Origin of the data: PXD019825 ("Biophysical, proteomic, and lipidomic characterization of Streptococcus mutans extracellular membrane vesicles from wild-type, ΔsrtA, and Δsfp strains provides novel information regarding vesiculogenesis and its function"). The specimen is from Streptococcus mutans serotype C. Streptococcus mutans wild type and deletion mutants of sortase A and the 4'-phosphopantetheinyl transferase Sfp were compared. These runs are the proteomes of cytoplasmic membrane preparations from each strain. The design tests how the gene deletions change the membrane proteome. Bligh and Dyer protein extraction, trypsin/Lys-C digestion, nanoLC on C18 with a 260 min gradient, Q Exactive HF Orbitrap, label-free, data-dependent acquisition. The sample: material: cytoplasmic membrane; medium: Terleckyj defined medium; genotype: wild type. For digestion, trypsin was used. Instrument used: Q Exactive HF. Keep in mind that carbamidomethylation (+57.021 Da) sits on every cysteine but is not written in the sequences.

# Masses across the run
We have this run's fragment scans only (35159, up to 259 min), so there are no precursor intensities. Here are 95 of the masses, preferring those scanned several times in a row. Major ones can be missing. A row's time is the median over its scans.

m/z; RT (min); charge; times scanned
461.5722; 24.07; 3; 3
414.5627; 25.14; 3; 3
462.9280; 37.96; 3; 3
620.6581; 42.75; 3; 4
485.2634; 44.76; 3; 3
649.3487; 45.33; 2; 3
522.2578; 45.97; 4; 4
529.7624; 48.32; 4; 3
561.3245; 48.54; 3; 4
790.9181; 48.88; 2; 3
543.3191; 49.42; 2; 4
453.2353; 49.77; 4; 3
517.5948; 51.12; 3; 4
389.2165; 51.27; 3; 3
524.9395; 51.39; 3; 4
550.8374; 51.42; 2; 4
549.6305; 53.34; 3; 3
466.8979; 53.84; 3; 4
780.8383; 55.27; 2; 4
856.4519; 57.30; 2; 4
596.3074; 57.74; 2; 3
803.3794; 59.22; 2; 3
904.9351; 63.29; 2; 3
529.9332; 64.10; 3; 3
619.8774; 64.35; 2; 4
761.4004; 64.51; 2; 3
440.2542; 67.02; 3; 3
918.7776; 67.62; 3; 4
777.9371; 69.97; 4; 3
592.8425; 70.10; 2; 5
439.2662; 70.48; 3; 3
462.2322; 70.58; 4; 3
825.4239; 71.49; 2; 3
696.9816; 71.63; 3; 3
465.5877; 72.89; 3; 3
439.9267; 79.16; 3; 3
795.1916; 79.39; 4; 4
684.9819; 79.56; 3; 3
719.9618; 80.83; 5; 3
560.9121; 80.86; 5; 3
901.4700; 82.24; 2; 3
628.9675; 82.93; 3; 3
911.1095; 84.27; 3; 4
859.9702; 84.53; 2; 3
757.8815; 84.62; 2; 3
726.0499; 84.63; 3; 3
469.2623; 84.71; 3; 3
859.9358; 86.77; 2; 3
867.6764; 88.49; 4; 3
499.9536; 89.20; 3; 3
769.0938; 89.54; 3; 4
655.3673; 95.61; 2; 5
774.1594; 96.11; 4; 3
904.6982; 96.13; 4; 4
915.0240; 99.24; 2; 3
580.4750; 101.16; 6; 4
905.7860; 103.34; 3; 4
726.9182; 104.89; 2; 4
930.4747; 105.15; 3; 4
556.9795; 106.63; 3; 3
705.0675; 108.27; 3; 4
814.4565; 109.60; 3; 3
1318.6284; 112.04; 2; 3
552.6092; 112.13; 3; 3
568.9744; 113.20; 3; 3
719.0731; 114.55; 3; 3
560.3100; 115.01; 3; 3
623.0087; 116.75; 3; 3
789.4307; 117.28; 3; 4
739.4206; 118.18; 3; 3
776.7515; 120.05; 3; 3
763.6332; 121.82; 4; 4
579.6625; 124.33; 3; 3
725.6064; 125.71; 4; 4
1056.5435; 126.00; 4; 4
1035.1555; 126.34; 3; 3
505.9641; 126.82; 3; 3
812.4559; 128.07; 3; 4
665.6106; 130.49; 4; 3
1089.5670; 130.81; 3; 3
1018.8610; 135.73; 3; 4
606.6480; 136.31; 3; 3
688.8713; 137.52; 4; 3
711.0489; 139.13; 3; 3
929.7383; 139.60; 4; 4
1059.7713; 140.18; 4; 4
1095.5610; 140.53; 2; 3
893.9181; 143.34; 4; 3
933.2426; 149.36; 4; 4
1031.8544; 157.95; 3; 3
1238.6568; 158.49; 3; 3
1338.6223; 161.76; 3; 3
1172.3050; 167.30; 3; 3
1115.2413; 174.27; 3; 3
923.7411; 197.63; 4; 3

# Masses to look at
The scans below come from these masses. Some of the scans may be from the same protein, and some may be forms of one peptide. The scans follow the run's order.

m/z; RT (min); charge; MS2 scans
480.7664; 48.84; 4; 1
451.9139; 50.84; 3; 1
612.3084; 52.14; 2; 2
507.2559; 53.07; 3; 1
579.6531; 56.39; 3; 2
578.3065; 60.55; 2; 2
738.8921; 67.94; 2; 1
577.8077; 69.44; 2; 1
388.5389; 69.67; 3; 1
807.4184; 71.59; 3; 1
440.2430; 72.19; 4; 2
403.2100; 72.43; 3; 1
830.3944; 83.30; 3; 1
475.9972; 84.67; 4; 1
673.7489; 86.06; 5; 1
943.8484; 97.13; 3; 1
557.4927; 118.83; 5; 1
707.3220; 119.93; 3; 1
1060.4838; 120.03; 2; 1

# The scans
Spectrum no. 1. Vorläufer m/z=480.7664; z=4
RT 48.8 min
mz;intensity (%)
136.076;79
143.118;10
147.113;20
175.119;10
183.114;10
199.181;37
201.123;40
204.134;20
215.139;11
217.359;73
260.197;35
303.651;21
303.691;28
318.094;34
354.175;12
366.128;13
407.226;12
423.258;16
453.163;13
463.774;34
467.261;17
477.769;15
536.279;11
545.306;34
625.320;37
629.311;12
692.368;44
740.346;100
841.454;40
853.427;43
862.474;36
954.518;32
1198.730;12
Peak assignments: 147.113 y1 | 260.197 y2 | 423.258 y3 | 625.320 y5 | 740.346 y6 | 853.427 y7 | 841.454 b7 | 477.769 b8^2 | 318.094 internal DSD | 366.128 internal SDY | 136.076 imm Y
Proposed sequence: KKLNNNEILLDSDYIK
Estimated probability: 99%
Runners-up: -
Source protein: ABC3 transporter permease C-terminal domain-containing protein (SMU_1365c, Q8DTH6)

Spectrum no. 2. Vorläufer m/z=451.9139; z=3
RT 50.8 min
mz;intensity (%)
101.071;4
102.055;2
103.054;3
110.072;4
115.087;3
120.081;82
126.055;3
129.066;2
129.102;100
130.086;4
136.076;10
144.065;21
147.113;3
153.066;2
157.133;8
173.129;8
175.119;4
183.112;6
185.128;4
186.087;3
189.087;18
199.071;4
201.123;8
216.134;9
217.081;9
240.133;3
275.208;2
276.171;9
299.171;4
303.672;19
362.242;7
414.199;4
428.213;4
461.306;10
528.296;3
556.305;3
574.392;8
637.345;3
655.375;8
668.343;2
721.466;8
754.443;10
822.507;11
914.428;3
Peak assignments: 147.113 y1 | 275.208 y2 | 362.242 y3 | 461.306 y4 | 574.392 y5 | 721.466 y6 | 822.507 y7 | 217.081 b2 | 129.102 y1-18 | 130.086 y1-17 | 199.071 b2-18 | 189.087 a2 | 120.081 imm F
Proposed sequence: DTDTVTFLVSKK
Estimated probability: 99%
Runners-up: -
Source protein: 30S ribosomal protein S1 (rpsA, A0AAX1K3H4)

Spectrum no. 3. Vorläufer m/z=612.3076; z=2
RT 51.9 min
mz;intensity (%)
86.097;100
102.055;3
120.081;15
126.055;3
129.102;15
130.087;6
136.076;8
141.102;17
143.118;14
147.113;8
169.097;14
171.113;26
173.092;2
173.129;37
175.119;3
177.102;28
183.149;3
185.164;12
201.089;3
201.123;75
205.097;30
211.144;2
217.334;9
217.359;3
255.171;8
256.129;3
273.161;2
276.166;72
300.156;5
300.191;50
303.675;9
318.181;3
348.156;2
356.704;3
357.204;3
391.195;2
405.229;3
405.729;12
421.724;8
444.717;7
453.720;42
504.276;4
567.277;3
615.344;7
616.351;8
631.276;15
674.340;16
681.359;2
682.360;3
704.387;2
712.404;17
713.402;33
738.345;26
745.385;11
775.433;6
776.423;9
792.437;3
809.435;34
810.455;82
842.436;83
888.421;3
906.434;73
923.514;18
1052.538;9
Peak assignments: 175.119 y1 | 276.166 y2 | 391.195 y3 | 504.276 y4 | 738.345 y6 | 906.434 y8 | 453.720 y8^2 | 205.097 b2 | 318.181 b3 | 745.385 y7-64 | 842.436 y8-64 | 888.421 y8-18 | 421.724 y8-64^2 | 444.717 y8-18^2 | 177.102 a2 | 256.129 internal PAS | 348.156 internal SM(ox)I | 631.276 internal PASM(ox)ID | 86.097 imm L/I | 120.081 imm F
Proposed sequence: GFIPASM(ox)IDTR
Estimated probability: 99%
Runners-up: -
Source protein: 30S ribosomal protein S1 (rpsA, A0AAX1K3H4)

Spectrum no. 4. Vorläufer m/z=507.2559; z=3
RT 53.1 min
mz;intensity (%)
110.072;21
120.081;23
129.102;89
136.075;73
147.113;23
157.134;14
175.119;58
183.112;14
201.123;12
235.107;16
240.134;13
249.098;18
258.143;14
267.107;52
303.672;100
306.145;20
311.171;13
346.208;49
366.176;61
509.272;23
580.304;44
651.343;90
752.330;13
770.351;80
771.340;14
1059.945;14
Peak assignments: 147.113 y1 | 346.208 y3 | 509.272 y4 | 580.304 y5 | 651.343 y6 | 267.107 b2 | 366.176 b3 | 770.351 b6 | 129.102 y1-18 | 258.143 y2-17 | 249.098 b2-18 | 752.330 b6-18 | 235.107 internal AY | 306.145 internal AAY | 110.072 imm H | 120.081 imm F | 136.075 imm Y
Proposed sequence: EHVFQEVAAYAQK
Estimated probability: 99%
Runners-up: -
Source protein: Pyridoxal phosphate homeostasis protein (ylmE, Q8DVD8)

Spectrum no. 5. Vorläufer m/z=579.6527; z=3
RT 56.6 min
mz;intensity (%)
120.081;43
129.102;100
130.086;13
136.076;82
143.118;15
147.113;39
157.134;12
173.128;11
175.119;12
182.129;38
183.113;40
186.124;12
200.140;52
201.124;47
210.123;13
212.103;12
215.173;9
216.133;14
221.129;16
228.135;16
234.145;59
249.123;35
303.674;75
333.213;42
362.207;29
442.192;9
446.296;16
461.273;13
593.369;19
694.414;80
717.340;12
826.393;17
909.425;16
Peak assignments: 147.113 y1 | 234.145 y2 | 333.213 y3 | 446.296 y4 | 593.369 y5 | 694.414 y6 | 228.135 b2 | 129.102 y1-18 | 130.086 y1-17 | 216.133 y2-18 | 210.123 b2-18 | 826.393 b8-17 | 200.140 a2 | 173.128 internal TV-28 | 183.113 internal TV-18 | 186.124 internal GK | 201.124 internal TV | 221.129 internal TF-28 | 249.123 internal TF | 362.207 internal TFL | 461.273 internal VTFL | 120.081 imm F
Proposed sequence: QVVGKDTDTVTFLVSK
Estimated probability: 90%
Runners-up: -
Source protein: 30S ribosomal protein S1 (rpsA, A0AAX1K3H4)

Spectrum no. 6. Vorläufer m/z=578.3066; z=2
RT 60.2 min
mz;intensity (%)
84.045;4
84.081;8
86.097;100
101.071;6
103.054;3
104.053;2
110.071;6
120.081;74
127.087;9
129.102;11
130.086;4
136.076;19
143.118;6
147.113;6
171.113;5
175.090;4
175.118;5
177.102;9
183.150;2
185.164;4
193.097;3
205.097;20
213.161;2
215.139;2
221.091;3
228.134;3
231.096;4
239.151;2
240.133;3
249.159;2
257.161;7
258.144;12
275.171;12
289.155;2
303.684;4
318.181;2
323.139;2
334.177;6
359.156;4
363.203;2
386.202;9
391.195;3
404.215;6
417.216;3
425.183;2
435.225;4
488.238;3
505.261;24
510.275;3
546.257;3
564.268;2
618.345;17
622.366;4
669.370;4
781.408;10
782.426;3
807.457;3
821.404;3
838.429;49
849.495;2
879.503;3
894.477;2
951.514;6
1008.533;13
Peak assignments: 147.113 y1 | 275.171 y2 | 404.215 y3 | 505.261 y4 | 618.345 y5 | 781.408 y6 | 838.429 y7 | 951.514 y8 | 1008.533 y9 | 205.097 b2 | 318.181 b3 | 129.102 y1-18 | 130.086 y1-17 | 257.161 y2-18 | 258.144 y2-17 | 386.202 y3-18 | 488.238 y4-17 | 821.404 y7-17 | 177.102 a2 | 143.118 internal GI-28 | 171.113 internal GI | 193.097 internal GY-28 | 215.139 internal IT | 221.091 internal GY | 228.134 internal GIG | 231.096 internal TE | 334.177 internal IGY | 359.156 internal TEQ | 391.195 internal GIGY | 435.225 internal GYIT | 84.045 imm E-18 | 84.081 imm K-17 | 86.097 imm L/I | 101.071 imm Q | 120.081 imm F | 136.076 imm Y
Proposed sequence: FGIGYITEQK
Estimated probability: 99%
Runners-up: -
Source protein: ABC3 transporter permease C-terminal domain-containing protein (SMU_1365c, Q8DTH6)

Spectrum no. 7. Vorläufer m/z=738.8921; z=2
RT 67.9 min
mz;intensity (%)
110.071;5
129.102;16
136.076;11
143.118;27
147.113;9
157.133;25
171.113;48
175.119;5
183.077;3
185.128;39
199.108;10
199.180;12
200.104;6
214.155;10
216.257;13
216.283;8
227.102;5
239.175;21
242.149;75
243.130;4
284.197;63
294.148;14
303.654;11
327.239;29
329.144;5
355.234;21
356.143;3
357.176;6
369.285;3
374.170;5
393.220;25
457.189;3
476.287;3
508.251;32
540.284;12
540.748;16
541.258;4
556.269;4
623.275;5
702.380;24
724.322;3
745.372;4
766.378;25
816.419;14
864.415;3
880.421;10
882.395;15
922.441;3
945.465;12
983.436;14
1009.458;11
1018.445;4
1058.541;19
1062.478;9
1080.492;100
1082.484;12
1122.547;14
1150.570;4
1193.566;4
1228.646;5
Peak assignments: 147.113 y1 | 294.148 y2 | 393.220 y3 | 540.284 y4 | 766.378 y6 | 880.421 y7 | 1009.458 y8 | 1122.547 y9 | 185.128 b2 | 242.149 b3 | 355.234 b4 | 129.102 y1-18 | 476.287 y4-64 | 702.380 y6-64 | 816.419 y7-64 | 945.465 y8-64 | 157.133 a2 | 214.155 a3 | 327.239 a4 | 284.197 internal GII | 357.176 internal IEN | 374.170 internal PEF
Proposed sequence: IAGIIENPEFVM(ox)K
Estimated probability: 99%
Runners-up: -
Source protein: ABC3 transporter permease C-terminal domain-containing protein (SMU_1365c, Q8DTH6)

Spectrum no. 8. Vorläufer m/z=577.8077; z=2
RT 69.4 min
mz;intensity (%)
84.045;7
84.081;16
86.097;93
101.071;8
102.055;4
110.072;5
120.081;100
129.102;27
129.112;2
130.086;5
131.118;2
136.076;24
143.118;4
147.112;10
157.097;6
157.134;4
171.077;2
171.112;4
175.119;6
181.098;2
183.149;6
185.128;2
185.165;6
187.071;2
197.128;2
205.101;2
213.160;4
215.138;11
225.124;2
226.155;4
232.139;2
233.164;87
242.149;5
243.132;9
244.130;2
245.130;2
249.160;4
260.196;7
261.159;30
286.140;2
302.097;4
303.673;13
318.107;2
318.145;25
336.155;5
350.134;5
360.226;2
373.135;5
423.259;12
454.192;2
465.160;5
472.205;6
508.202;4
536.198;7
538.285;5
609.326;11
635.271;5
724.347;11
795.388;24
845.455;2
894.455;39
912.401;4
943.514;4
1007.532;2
Peak assignments: 147.112 y1 | 260.196 y2 | 423.259 y3 | 538.285 y4 | 609.326 y5 | 724.347 y6 | 795.388 y7 | 894.455 y8 | 1007.532 y9 | 261.159 b2 | 360.226 b3 | 129.102 y1-18 | 130.086 y1-17 | 233.164 a2 | 143.118 internal VA-28 | 171.112 internal VA | 185.165 internal IV-28 | 187.071 internal AD | 213.160 internal IV | 286.140 internal VAD | 302.097 internal DAD | 350.134 internal ADY | 373.135 internal ADAD | 465.160 internal DADY | 84.081 imm K-17 | 86.097 imm L/I | 120.081 imm F | 136.076 imm Y
Proposed sequence: FIVADADYLK
Estimated probability: 99%
Runners-up: -
Source protein: ABC3 transporter permease C-terminal domain-containing protein (SMU_1365c, Q8DTH6)

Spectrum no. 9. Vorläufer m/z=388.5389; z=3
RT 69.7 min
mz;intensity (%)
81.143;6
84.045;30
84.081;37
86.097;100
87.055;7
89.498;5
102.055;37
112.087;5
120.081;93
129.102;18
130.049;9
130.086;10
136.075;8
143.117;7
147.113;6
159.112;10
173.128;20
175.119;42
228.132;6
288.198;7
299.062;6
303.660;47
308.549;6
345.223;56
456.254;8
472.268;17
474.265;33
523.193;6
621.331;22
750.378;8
Peak assignments: 175.119 y1 | 288.198 y2 | 345.223 y3 | 474.265 y4 | 621.331 y5 | 750.378 y6 | 228.132 b3 | 456.254 y4-18 | 87.055 a2 | 84.045 imm E-18 | 86.097 imm L/I | 102.055 imm E | 112.087 imm R-17 | 120.081 imm F
Proposed sequence: GGLSVEFEGLR
Estimated probability: 99%
Runners-up: -
Source protein: 30S ribosomal protein S1 (rpsA, A0AAX1K3H4)

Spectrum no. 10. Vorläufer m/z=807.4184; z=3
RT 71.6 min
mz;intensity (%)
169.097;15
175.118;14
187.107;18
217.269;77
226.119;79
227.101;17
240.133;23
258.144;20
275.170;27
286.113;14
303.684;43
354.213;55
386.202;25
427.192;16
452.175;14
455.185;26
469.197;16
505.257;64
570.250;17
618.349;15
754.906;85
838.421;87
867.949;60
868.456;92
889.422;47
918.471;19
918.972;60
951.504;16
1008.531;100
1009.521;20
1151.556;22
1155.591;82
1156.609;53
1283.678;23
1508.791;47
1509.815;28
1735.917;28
Relative to scan 6, the neutral mass is about 1264.63 Da heavier. Shared peaks include scan 6's y2, y4, y5, y7, y8 and y9.
Peak assignments: 275.170 y2 | 505.257 y4 | 618.349 y5 | 838.421 y7 | 951.504 y8 | 1008.531 y9 | 1155.591 y10 | 1283.678 y11 | 1508.791 y13 | 754.906 y13^2 | 867.949 y15^2 | 918.471 y16^2 | 187.107 b2 | 258.144 y2-17 | 386.202 y3-18 | 169.097 b2-18 | 226.119 b3-18 | 455.185 b5-17 | 227.101 internal PE | 286.113 internal GNN | 354.213 internal PQK | 868.456 y15^2 13C
Proposed sequence: VSGNNLTPEPQKFGIGYITEQK
Estimated probability: 99%
Runners-up: -
Source protein: ABC3 transporter permease C-terminal domain-containing protein (SMU_1365c, Q8DTH6)

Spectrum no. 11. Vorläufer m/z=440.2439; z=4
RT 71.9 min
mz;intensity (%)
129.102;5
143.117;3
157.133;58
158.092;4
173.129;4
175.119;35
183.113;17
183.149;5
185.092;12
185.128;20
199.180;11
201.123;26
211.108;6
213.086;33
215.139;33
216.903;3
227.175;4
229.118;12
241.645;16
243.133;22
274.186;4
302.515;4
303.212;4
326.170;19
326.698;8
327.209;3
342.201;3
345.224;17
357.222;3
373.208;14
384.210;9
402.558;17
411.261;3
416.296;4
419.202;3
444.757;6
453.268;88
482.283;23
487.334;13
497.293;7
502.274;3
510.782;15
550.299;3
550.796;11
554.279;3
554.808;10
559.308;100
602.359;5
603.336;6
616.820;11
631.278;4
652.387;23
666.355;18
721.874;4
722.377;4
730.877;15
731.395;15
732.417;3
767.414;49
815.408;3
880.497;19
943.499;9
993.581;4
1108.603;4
Peak assignments: 175.119 y1 | 303.212 y2 | 416.296 y3 | 487.334 y4 | 602.359 y5 | 453.268 y7^2 | 302.515 y7^3 | 510.782 y8^2 | 559.308 y9^2 | 373.208 y9^3 | 616.820 y10^2 | 666.355 y11^2 | 730.877 y12^2 | 185.128 b2 | 158.092 y1-17 | 444.757 y7-17^2 | 502.274 y8-17^2 | 550.299 y9-18^2 | 550.796 y9-17^2 | 721.874 y12-18^2 | 157.133 a2 | 185.092 internal DP-28 | 199.180 internal LL-28 | 201.123 internal EV-28 | 211.108 internal EV-18 | 213.086 internal DP | 215.139 internal LE-28 | 227.175 internal LL | 229.118 internal EV | 243.133 internal LE | 342.201 internal LEV | 419.202 internal DFR | 631.278 internal PDFRD | 722.377 y12-18^2 13C
Proposed sequence: ALLEVDPDFRDALKR
Estimated probability: 99%
Runners-up: -
Source protein: Small ribosomal subunit protein uS9 (rpsI, Q8DW97)

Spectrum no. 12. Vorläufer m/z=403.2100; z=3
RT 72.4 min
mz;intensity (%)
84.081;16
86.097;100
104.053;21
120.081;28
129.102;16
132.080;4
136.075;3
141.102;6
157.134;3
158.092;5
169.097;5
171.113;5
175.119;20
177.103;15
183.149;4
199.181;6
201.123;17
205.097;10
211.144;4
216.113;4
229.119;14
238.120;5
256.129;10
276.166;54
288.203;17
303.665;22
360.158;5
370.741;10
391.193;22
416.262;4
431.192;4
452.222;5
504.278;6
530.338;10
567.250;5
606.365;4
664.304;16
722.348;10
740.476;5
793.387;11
Against scan 3, this peptide measures about 15.99 Da lighter. Recurring here: scan 3's b2, y1, y2, y3 and y4. Shifted by that mass: scan 3's y6 to 722.348.
Peak assignments: 175.119 y1 | 276.166 y2 | 391.193 y3 | 504.278 y4 | 722.348 y6 | 793.387 y7 | 205.097 b2 | 158.092 y1-17 | 177.103 a2 | 141.102 internal PA-28 | 169.097 internal PA | 183.149 internal IP-28 | 211.144 internal IP | 238.120 internal PAS-18 | 256.129 internal PAS | 86.097 imm L/I | 104.053 imm M | 120.081 imm F
Proposed sequence: GFIPASMIDTR
Estimated probability: 99%
Runners-up: -
Source protein: 30S ribosomal protein S1 (rpsA, A0AAX1K3H4)
Apparently also in the isolation window: DLMAIPDNYR (3+), giving 229.119 b2 | 360.158 b3 | 431.192 b4 | 452.222 y3 | 567.250 y4 | 664.304 y5

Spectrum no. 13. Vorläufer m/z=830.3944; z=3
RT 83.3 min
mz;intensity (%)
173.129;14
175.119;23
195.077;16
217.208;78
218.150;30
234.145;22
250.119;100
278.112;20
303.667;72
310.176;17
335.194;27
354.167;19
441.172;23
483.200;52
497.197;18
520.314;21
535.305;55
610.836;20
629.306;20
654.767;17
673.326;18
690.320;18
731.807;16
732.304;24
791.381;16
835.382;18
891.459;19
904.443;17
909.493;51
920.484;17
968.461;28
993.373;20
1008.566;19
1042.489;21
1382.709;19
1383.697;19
Peak assignments: 234.145 y2 | 335.194 y3 | 535.305 y5 | 909.493 y8 | 1008.566 y9 | 1382.709 y13 | 278.112 b2 | 441.172 b3 | 993.373 b7 | 497.197 b7^2 | 654.767 b10^2 | 731.807 b12-18^2 | 732.304 b12-17^2 | 250.119 a2
Proposed sequence: NYYHDYHLSDATVNFISLTSK picked at isotope +1
Estimated probability: 99%
Runners-up: -
Source protein: ABC3 transporter permease C-terminal domain-containing protein (SMU_1365c, Q8DTH6)

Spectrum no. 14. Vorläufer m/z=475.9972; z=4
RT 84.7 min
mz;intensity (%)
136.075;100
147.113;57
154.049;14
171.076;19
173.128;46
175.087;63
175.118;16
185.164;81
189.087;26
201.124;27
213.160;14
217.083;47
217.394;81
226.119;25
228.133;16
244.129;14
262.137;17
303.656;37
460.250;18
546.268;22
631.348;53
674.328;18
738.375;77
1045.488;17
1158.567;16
Peak assignments: 147.113 y1 | 262.137 y2 | 546.268 y4 | 674.328 y5 | 1045.488 y8 | 1158.567 y9 | 201.124 b2 | 244.129 y2-18 | 738.375 b13-17^2 | 173.128 a2
Proposed sequence: LSEVDKALEEIQHFDK
Estimated probability: 90%
Runners-up: -
Source protein: Pyridoxal phosphate homeostasis protein (ylmE, Q8DVD8)

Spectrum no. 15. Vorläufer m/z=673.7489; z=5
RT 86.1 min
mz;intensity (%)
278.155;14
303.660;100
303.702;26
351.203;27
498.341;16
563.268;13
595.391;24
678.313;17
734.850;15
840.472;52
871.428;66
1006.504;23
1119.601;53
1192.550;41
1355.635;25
Peak assignments: 278.155 y2 | 1192.550 y10 | 1355.635 y11 | 678.313 y11^2 | 734.850 y12^2 | 871.428 y15^2 | 840.472 b7
Proposed sequence: LDIQKLELGQGNNSIATTLYASSQKEHFMK
Estimated probability: 60%
Runners-up: -
Source protein: ABC3 transporter permease C-terminal domain-containing protein (SMU_1365c, Q8DTH6), if the peptide is right

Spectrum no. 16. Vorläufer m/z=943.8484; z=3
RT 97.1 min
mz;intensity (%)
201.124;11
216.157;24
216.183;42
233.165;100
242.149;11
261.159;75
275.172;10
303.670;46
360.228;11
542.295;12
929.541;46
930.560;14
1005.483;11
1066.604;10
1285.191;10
Peak assignments: 275.172 y2 | 929.541 y8 | 1066.604 y9 | 1285.191 y23^2 | 261.159 b2 | 360.228 b3 | 233.165 a2 | 201.124 internal VT | 242.149 internal IQ
Proposed sequence: FIVADADYLKEQGVTLHPSMLLIQK
Estimated probability: 60%
Runners-up: -
Source protein: ABC3 transporter permease C-terminal domain-containing protein (SMU_1365c, Q8DTH6), if the peptide is right

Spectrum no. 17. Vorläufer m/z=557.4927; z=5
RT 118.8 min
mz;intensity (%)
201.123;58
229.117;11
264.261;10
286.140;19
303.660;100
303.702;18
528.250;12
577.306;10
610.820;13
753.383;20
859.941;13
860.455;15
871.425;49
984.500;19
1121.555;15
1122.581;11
Peak assignments: 528.250 y4 | 871.425 y7 | 984.500 y8 | 1121.555 y9 | 610.820 y10^2 | 753.383 y13^2 | 859.941 y16^2 | 577.306 b6 | 1122.581 b11 | 201.123 internal LS | 229.117 internal ID | 286.140 internal DLG
Proposed sequence: LTSFGAFIDLGGVDGLVHITELSHER
Estimated probability: 90%
Runners-up: -
Source protein: 30S ribosomal protein S1 (rpsA, A0AAX1K3H4)

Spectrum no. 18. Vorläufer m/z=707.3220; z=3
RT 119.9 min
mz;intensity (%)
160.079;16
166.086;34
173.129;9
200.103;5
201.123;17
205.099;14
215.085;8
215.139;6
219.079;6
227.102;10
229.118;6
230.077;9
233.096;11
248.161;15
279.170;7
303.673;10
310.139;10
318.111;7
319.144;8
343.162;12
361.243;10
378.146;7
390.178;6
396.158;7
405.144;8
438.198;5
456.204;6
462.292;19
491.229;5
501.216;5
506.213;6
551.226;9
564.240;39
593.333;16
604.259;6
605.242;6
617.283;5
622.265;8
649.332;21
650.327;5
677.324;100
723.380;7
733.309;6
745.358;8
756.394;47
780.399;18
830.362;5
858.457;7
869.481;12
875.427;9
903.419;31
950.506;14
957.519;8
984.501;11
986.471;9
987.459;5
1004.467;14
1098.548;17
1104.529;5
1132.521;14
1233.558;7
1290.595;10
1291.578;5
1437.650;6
Peak assignments: 166.086 y1 | 279.170 y2 | 564.240 b4 | 677.324 b5 | 903.419 b7 | 1004.467 b8 | 1132.521 b9 | 1233.558 b10 | 617.283 b10^2 | 1290.595 b11 | 1437.650 b12 | 649.332 a5 | 875.427 a7 | 1104.529 a9 | 318.111 internal MAD | 405.144 internal SMAD
Proposed sequence: RDYELPETQTGFSMADLF
Estimated probability: 99%
Runners-up: -
Source protein: 30S ribosomal protein S1 (rpsA, A0AAX1K3H4)

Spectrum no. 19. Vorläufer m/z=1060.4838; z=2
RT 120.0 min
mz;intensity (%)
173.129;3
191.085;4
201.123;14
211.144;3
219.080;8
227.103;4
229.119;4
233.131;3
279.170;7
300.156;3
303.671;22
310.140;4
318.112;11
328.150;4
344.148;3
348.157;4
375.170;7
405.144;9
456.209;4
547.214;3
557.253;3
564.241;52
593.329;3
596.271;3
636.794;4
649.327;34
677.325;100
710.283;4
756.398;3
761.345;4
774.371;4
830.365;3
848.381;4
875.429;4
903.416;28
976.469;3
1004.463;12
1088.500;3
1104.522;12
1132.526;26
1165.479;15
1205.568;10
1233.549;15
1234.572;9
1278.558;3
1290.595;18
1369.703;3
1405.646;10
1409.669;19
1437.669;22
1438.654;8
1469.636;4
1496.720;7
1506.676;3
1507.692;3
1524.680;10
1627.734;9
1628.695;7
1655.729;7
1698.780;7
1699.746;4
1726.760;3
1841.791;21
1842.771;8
Same neutral mass as scan 18, in a different charge state and at about the same time. The peaks in common include that scan's b4, b5, b7, b8, b9, b11, b12 and y2.
Peak assignments: 279.170 y2 | 596.271 y5 | 830.365 y7 | 564.241 b4 | 677.325 b5 | 774.371 b6 | 903.416 b7 | 1004.463 b8 | 1132.526 b9 | 1290.595 b11 | 1437.669 b12 | 1524.680 b13 | 1655.729 b14 | 1726.760 b15 | 1841.791 b16 | 547.214 b4-17 | 636.794 b11-18^2 | 1506.676 b13-18 | 1507.692 b13-17 | 649.327 a5 | 976.469 a8 | 1104.522 a9 | 1409.669 a12 | 1627.734 a14 | 1698.780 a15 | 191.085 internal SM-28 | 201.123 internal DL-28 | 211.144 internal LP | 219.080 internal SM | 227.103 internal PE | 229.119 internal DL | 300.156 internal ADL | 310.140 internal PET-18 | 318.112 internal MAD | 328.150 internal PET | 405.144 internal SMAD | 456.209 internal PETQ | 557.253 internal PETQT
Proposed sequence: RDYELPETQTGFSMADLF
Estimated probability: 99%
Runners-up: -
Source protein: 30S ribosomal protein S1 (rpsA, A0AAX1K3H4)

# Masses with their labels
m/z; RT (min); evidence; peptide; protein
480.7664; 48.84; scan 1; KKLNNNEILLDSDYIK; ABC3 transporter permease C-terminal domain-containing protein (Q8DTH6)
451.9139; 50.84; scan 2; DTDTVTFLVSKK; rpsA
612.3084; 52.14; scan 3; GFIPASM(ox)IDTR; rpsA
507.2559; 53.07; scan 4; EHVFQEVAAYAQK; ylmE
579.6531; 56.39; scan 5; QVVGKDTDTVTFLVSK; rpsA
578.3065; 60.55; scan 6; FGIGYITEQK; ABC3 transporter permease C-terminal domain-containing protein (Q8DTH6)
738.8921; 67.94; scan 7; IAGIIENPEFVM(ox)K; ABC3 transporter permease C-terminal domain-containing protein (Q8DTH6)
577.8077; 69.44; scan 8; FIVADADYLK; ABC3 transporter permease C-terminal domain-containing protein (Q8DTH6)
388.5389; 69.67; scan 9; GGLSVEFEGLR; rpsA
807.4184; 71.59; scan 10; VSGNNLTPEPQKFGIGYITEQK; ABC3 transporter permease C-terminal domain-containing protein (Q8DTH6)
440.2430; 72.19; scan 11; ALLEVDPDFRDALKR; rpsI
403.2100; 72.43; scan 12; GFIPASMIDTR; rpsA
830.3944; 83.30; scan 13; NYYHDYHLSDATVNFISLTSK picked at isotope +1; ABC3 transporter permease C-terminal domain-containing protein (Q8DTH6)
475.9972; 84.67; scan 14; LSEVDKALEEIQHFDK; ylmE
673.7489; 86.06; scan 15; LDIQKLELGQGNNSIATTLYASSQKEHFMK (uncertain); ABC3 transporter permease C-terminal domain-containing protein (Q8DTH6), if the peptide is right
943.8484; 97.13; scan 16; FIVADADYLKEQGVTLHPSMLLIQK (uncertain); ABC3 transporter permease C-terminal domain-containing protein (Q8DTH6), if the peptide is right
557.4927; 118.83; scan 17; LTSFGAFIDLGGVDGLVHITELSHER; rpsA
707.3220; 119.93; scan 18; RDYELPETQTGFSMADLF; rpsA
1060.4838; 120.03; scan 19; RDYELPETQTGFSMADLF; rpsA

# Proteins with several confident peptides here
- Scans 1, 6, 7, 8, 10 and 13: 6 peptides of ABC3 transporter permease C-terminal domain-containing protein (SMU_1365c, Q8DTH6). These scans cover residues 50-70, 125-140, 163-197 and 584-593 of its 781 residues. Scans 15 and 16 may belong here too.
- Scans 2, 3, 5, 9, 12, 17, 18 and 19: 6 peptides of 30S ribosomal protein S1 (rpsA, A0AAX1K3H4). These scans cover residues 75-91, 120-141, 204-229 and 377-394 of its 399 residues.
- Scans 4 and 14: 2 peptides of Pyridoxal phosphate homeostasis protein (ylmE, Q8DVD8). These scans cover residues 8-20 and 135-150 of its 223 residues.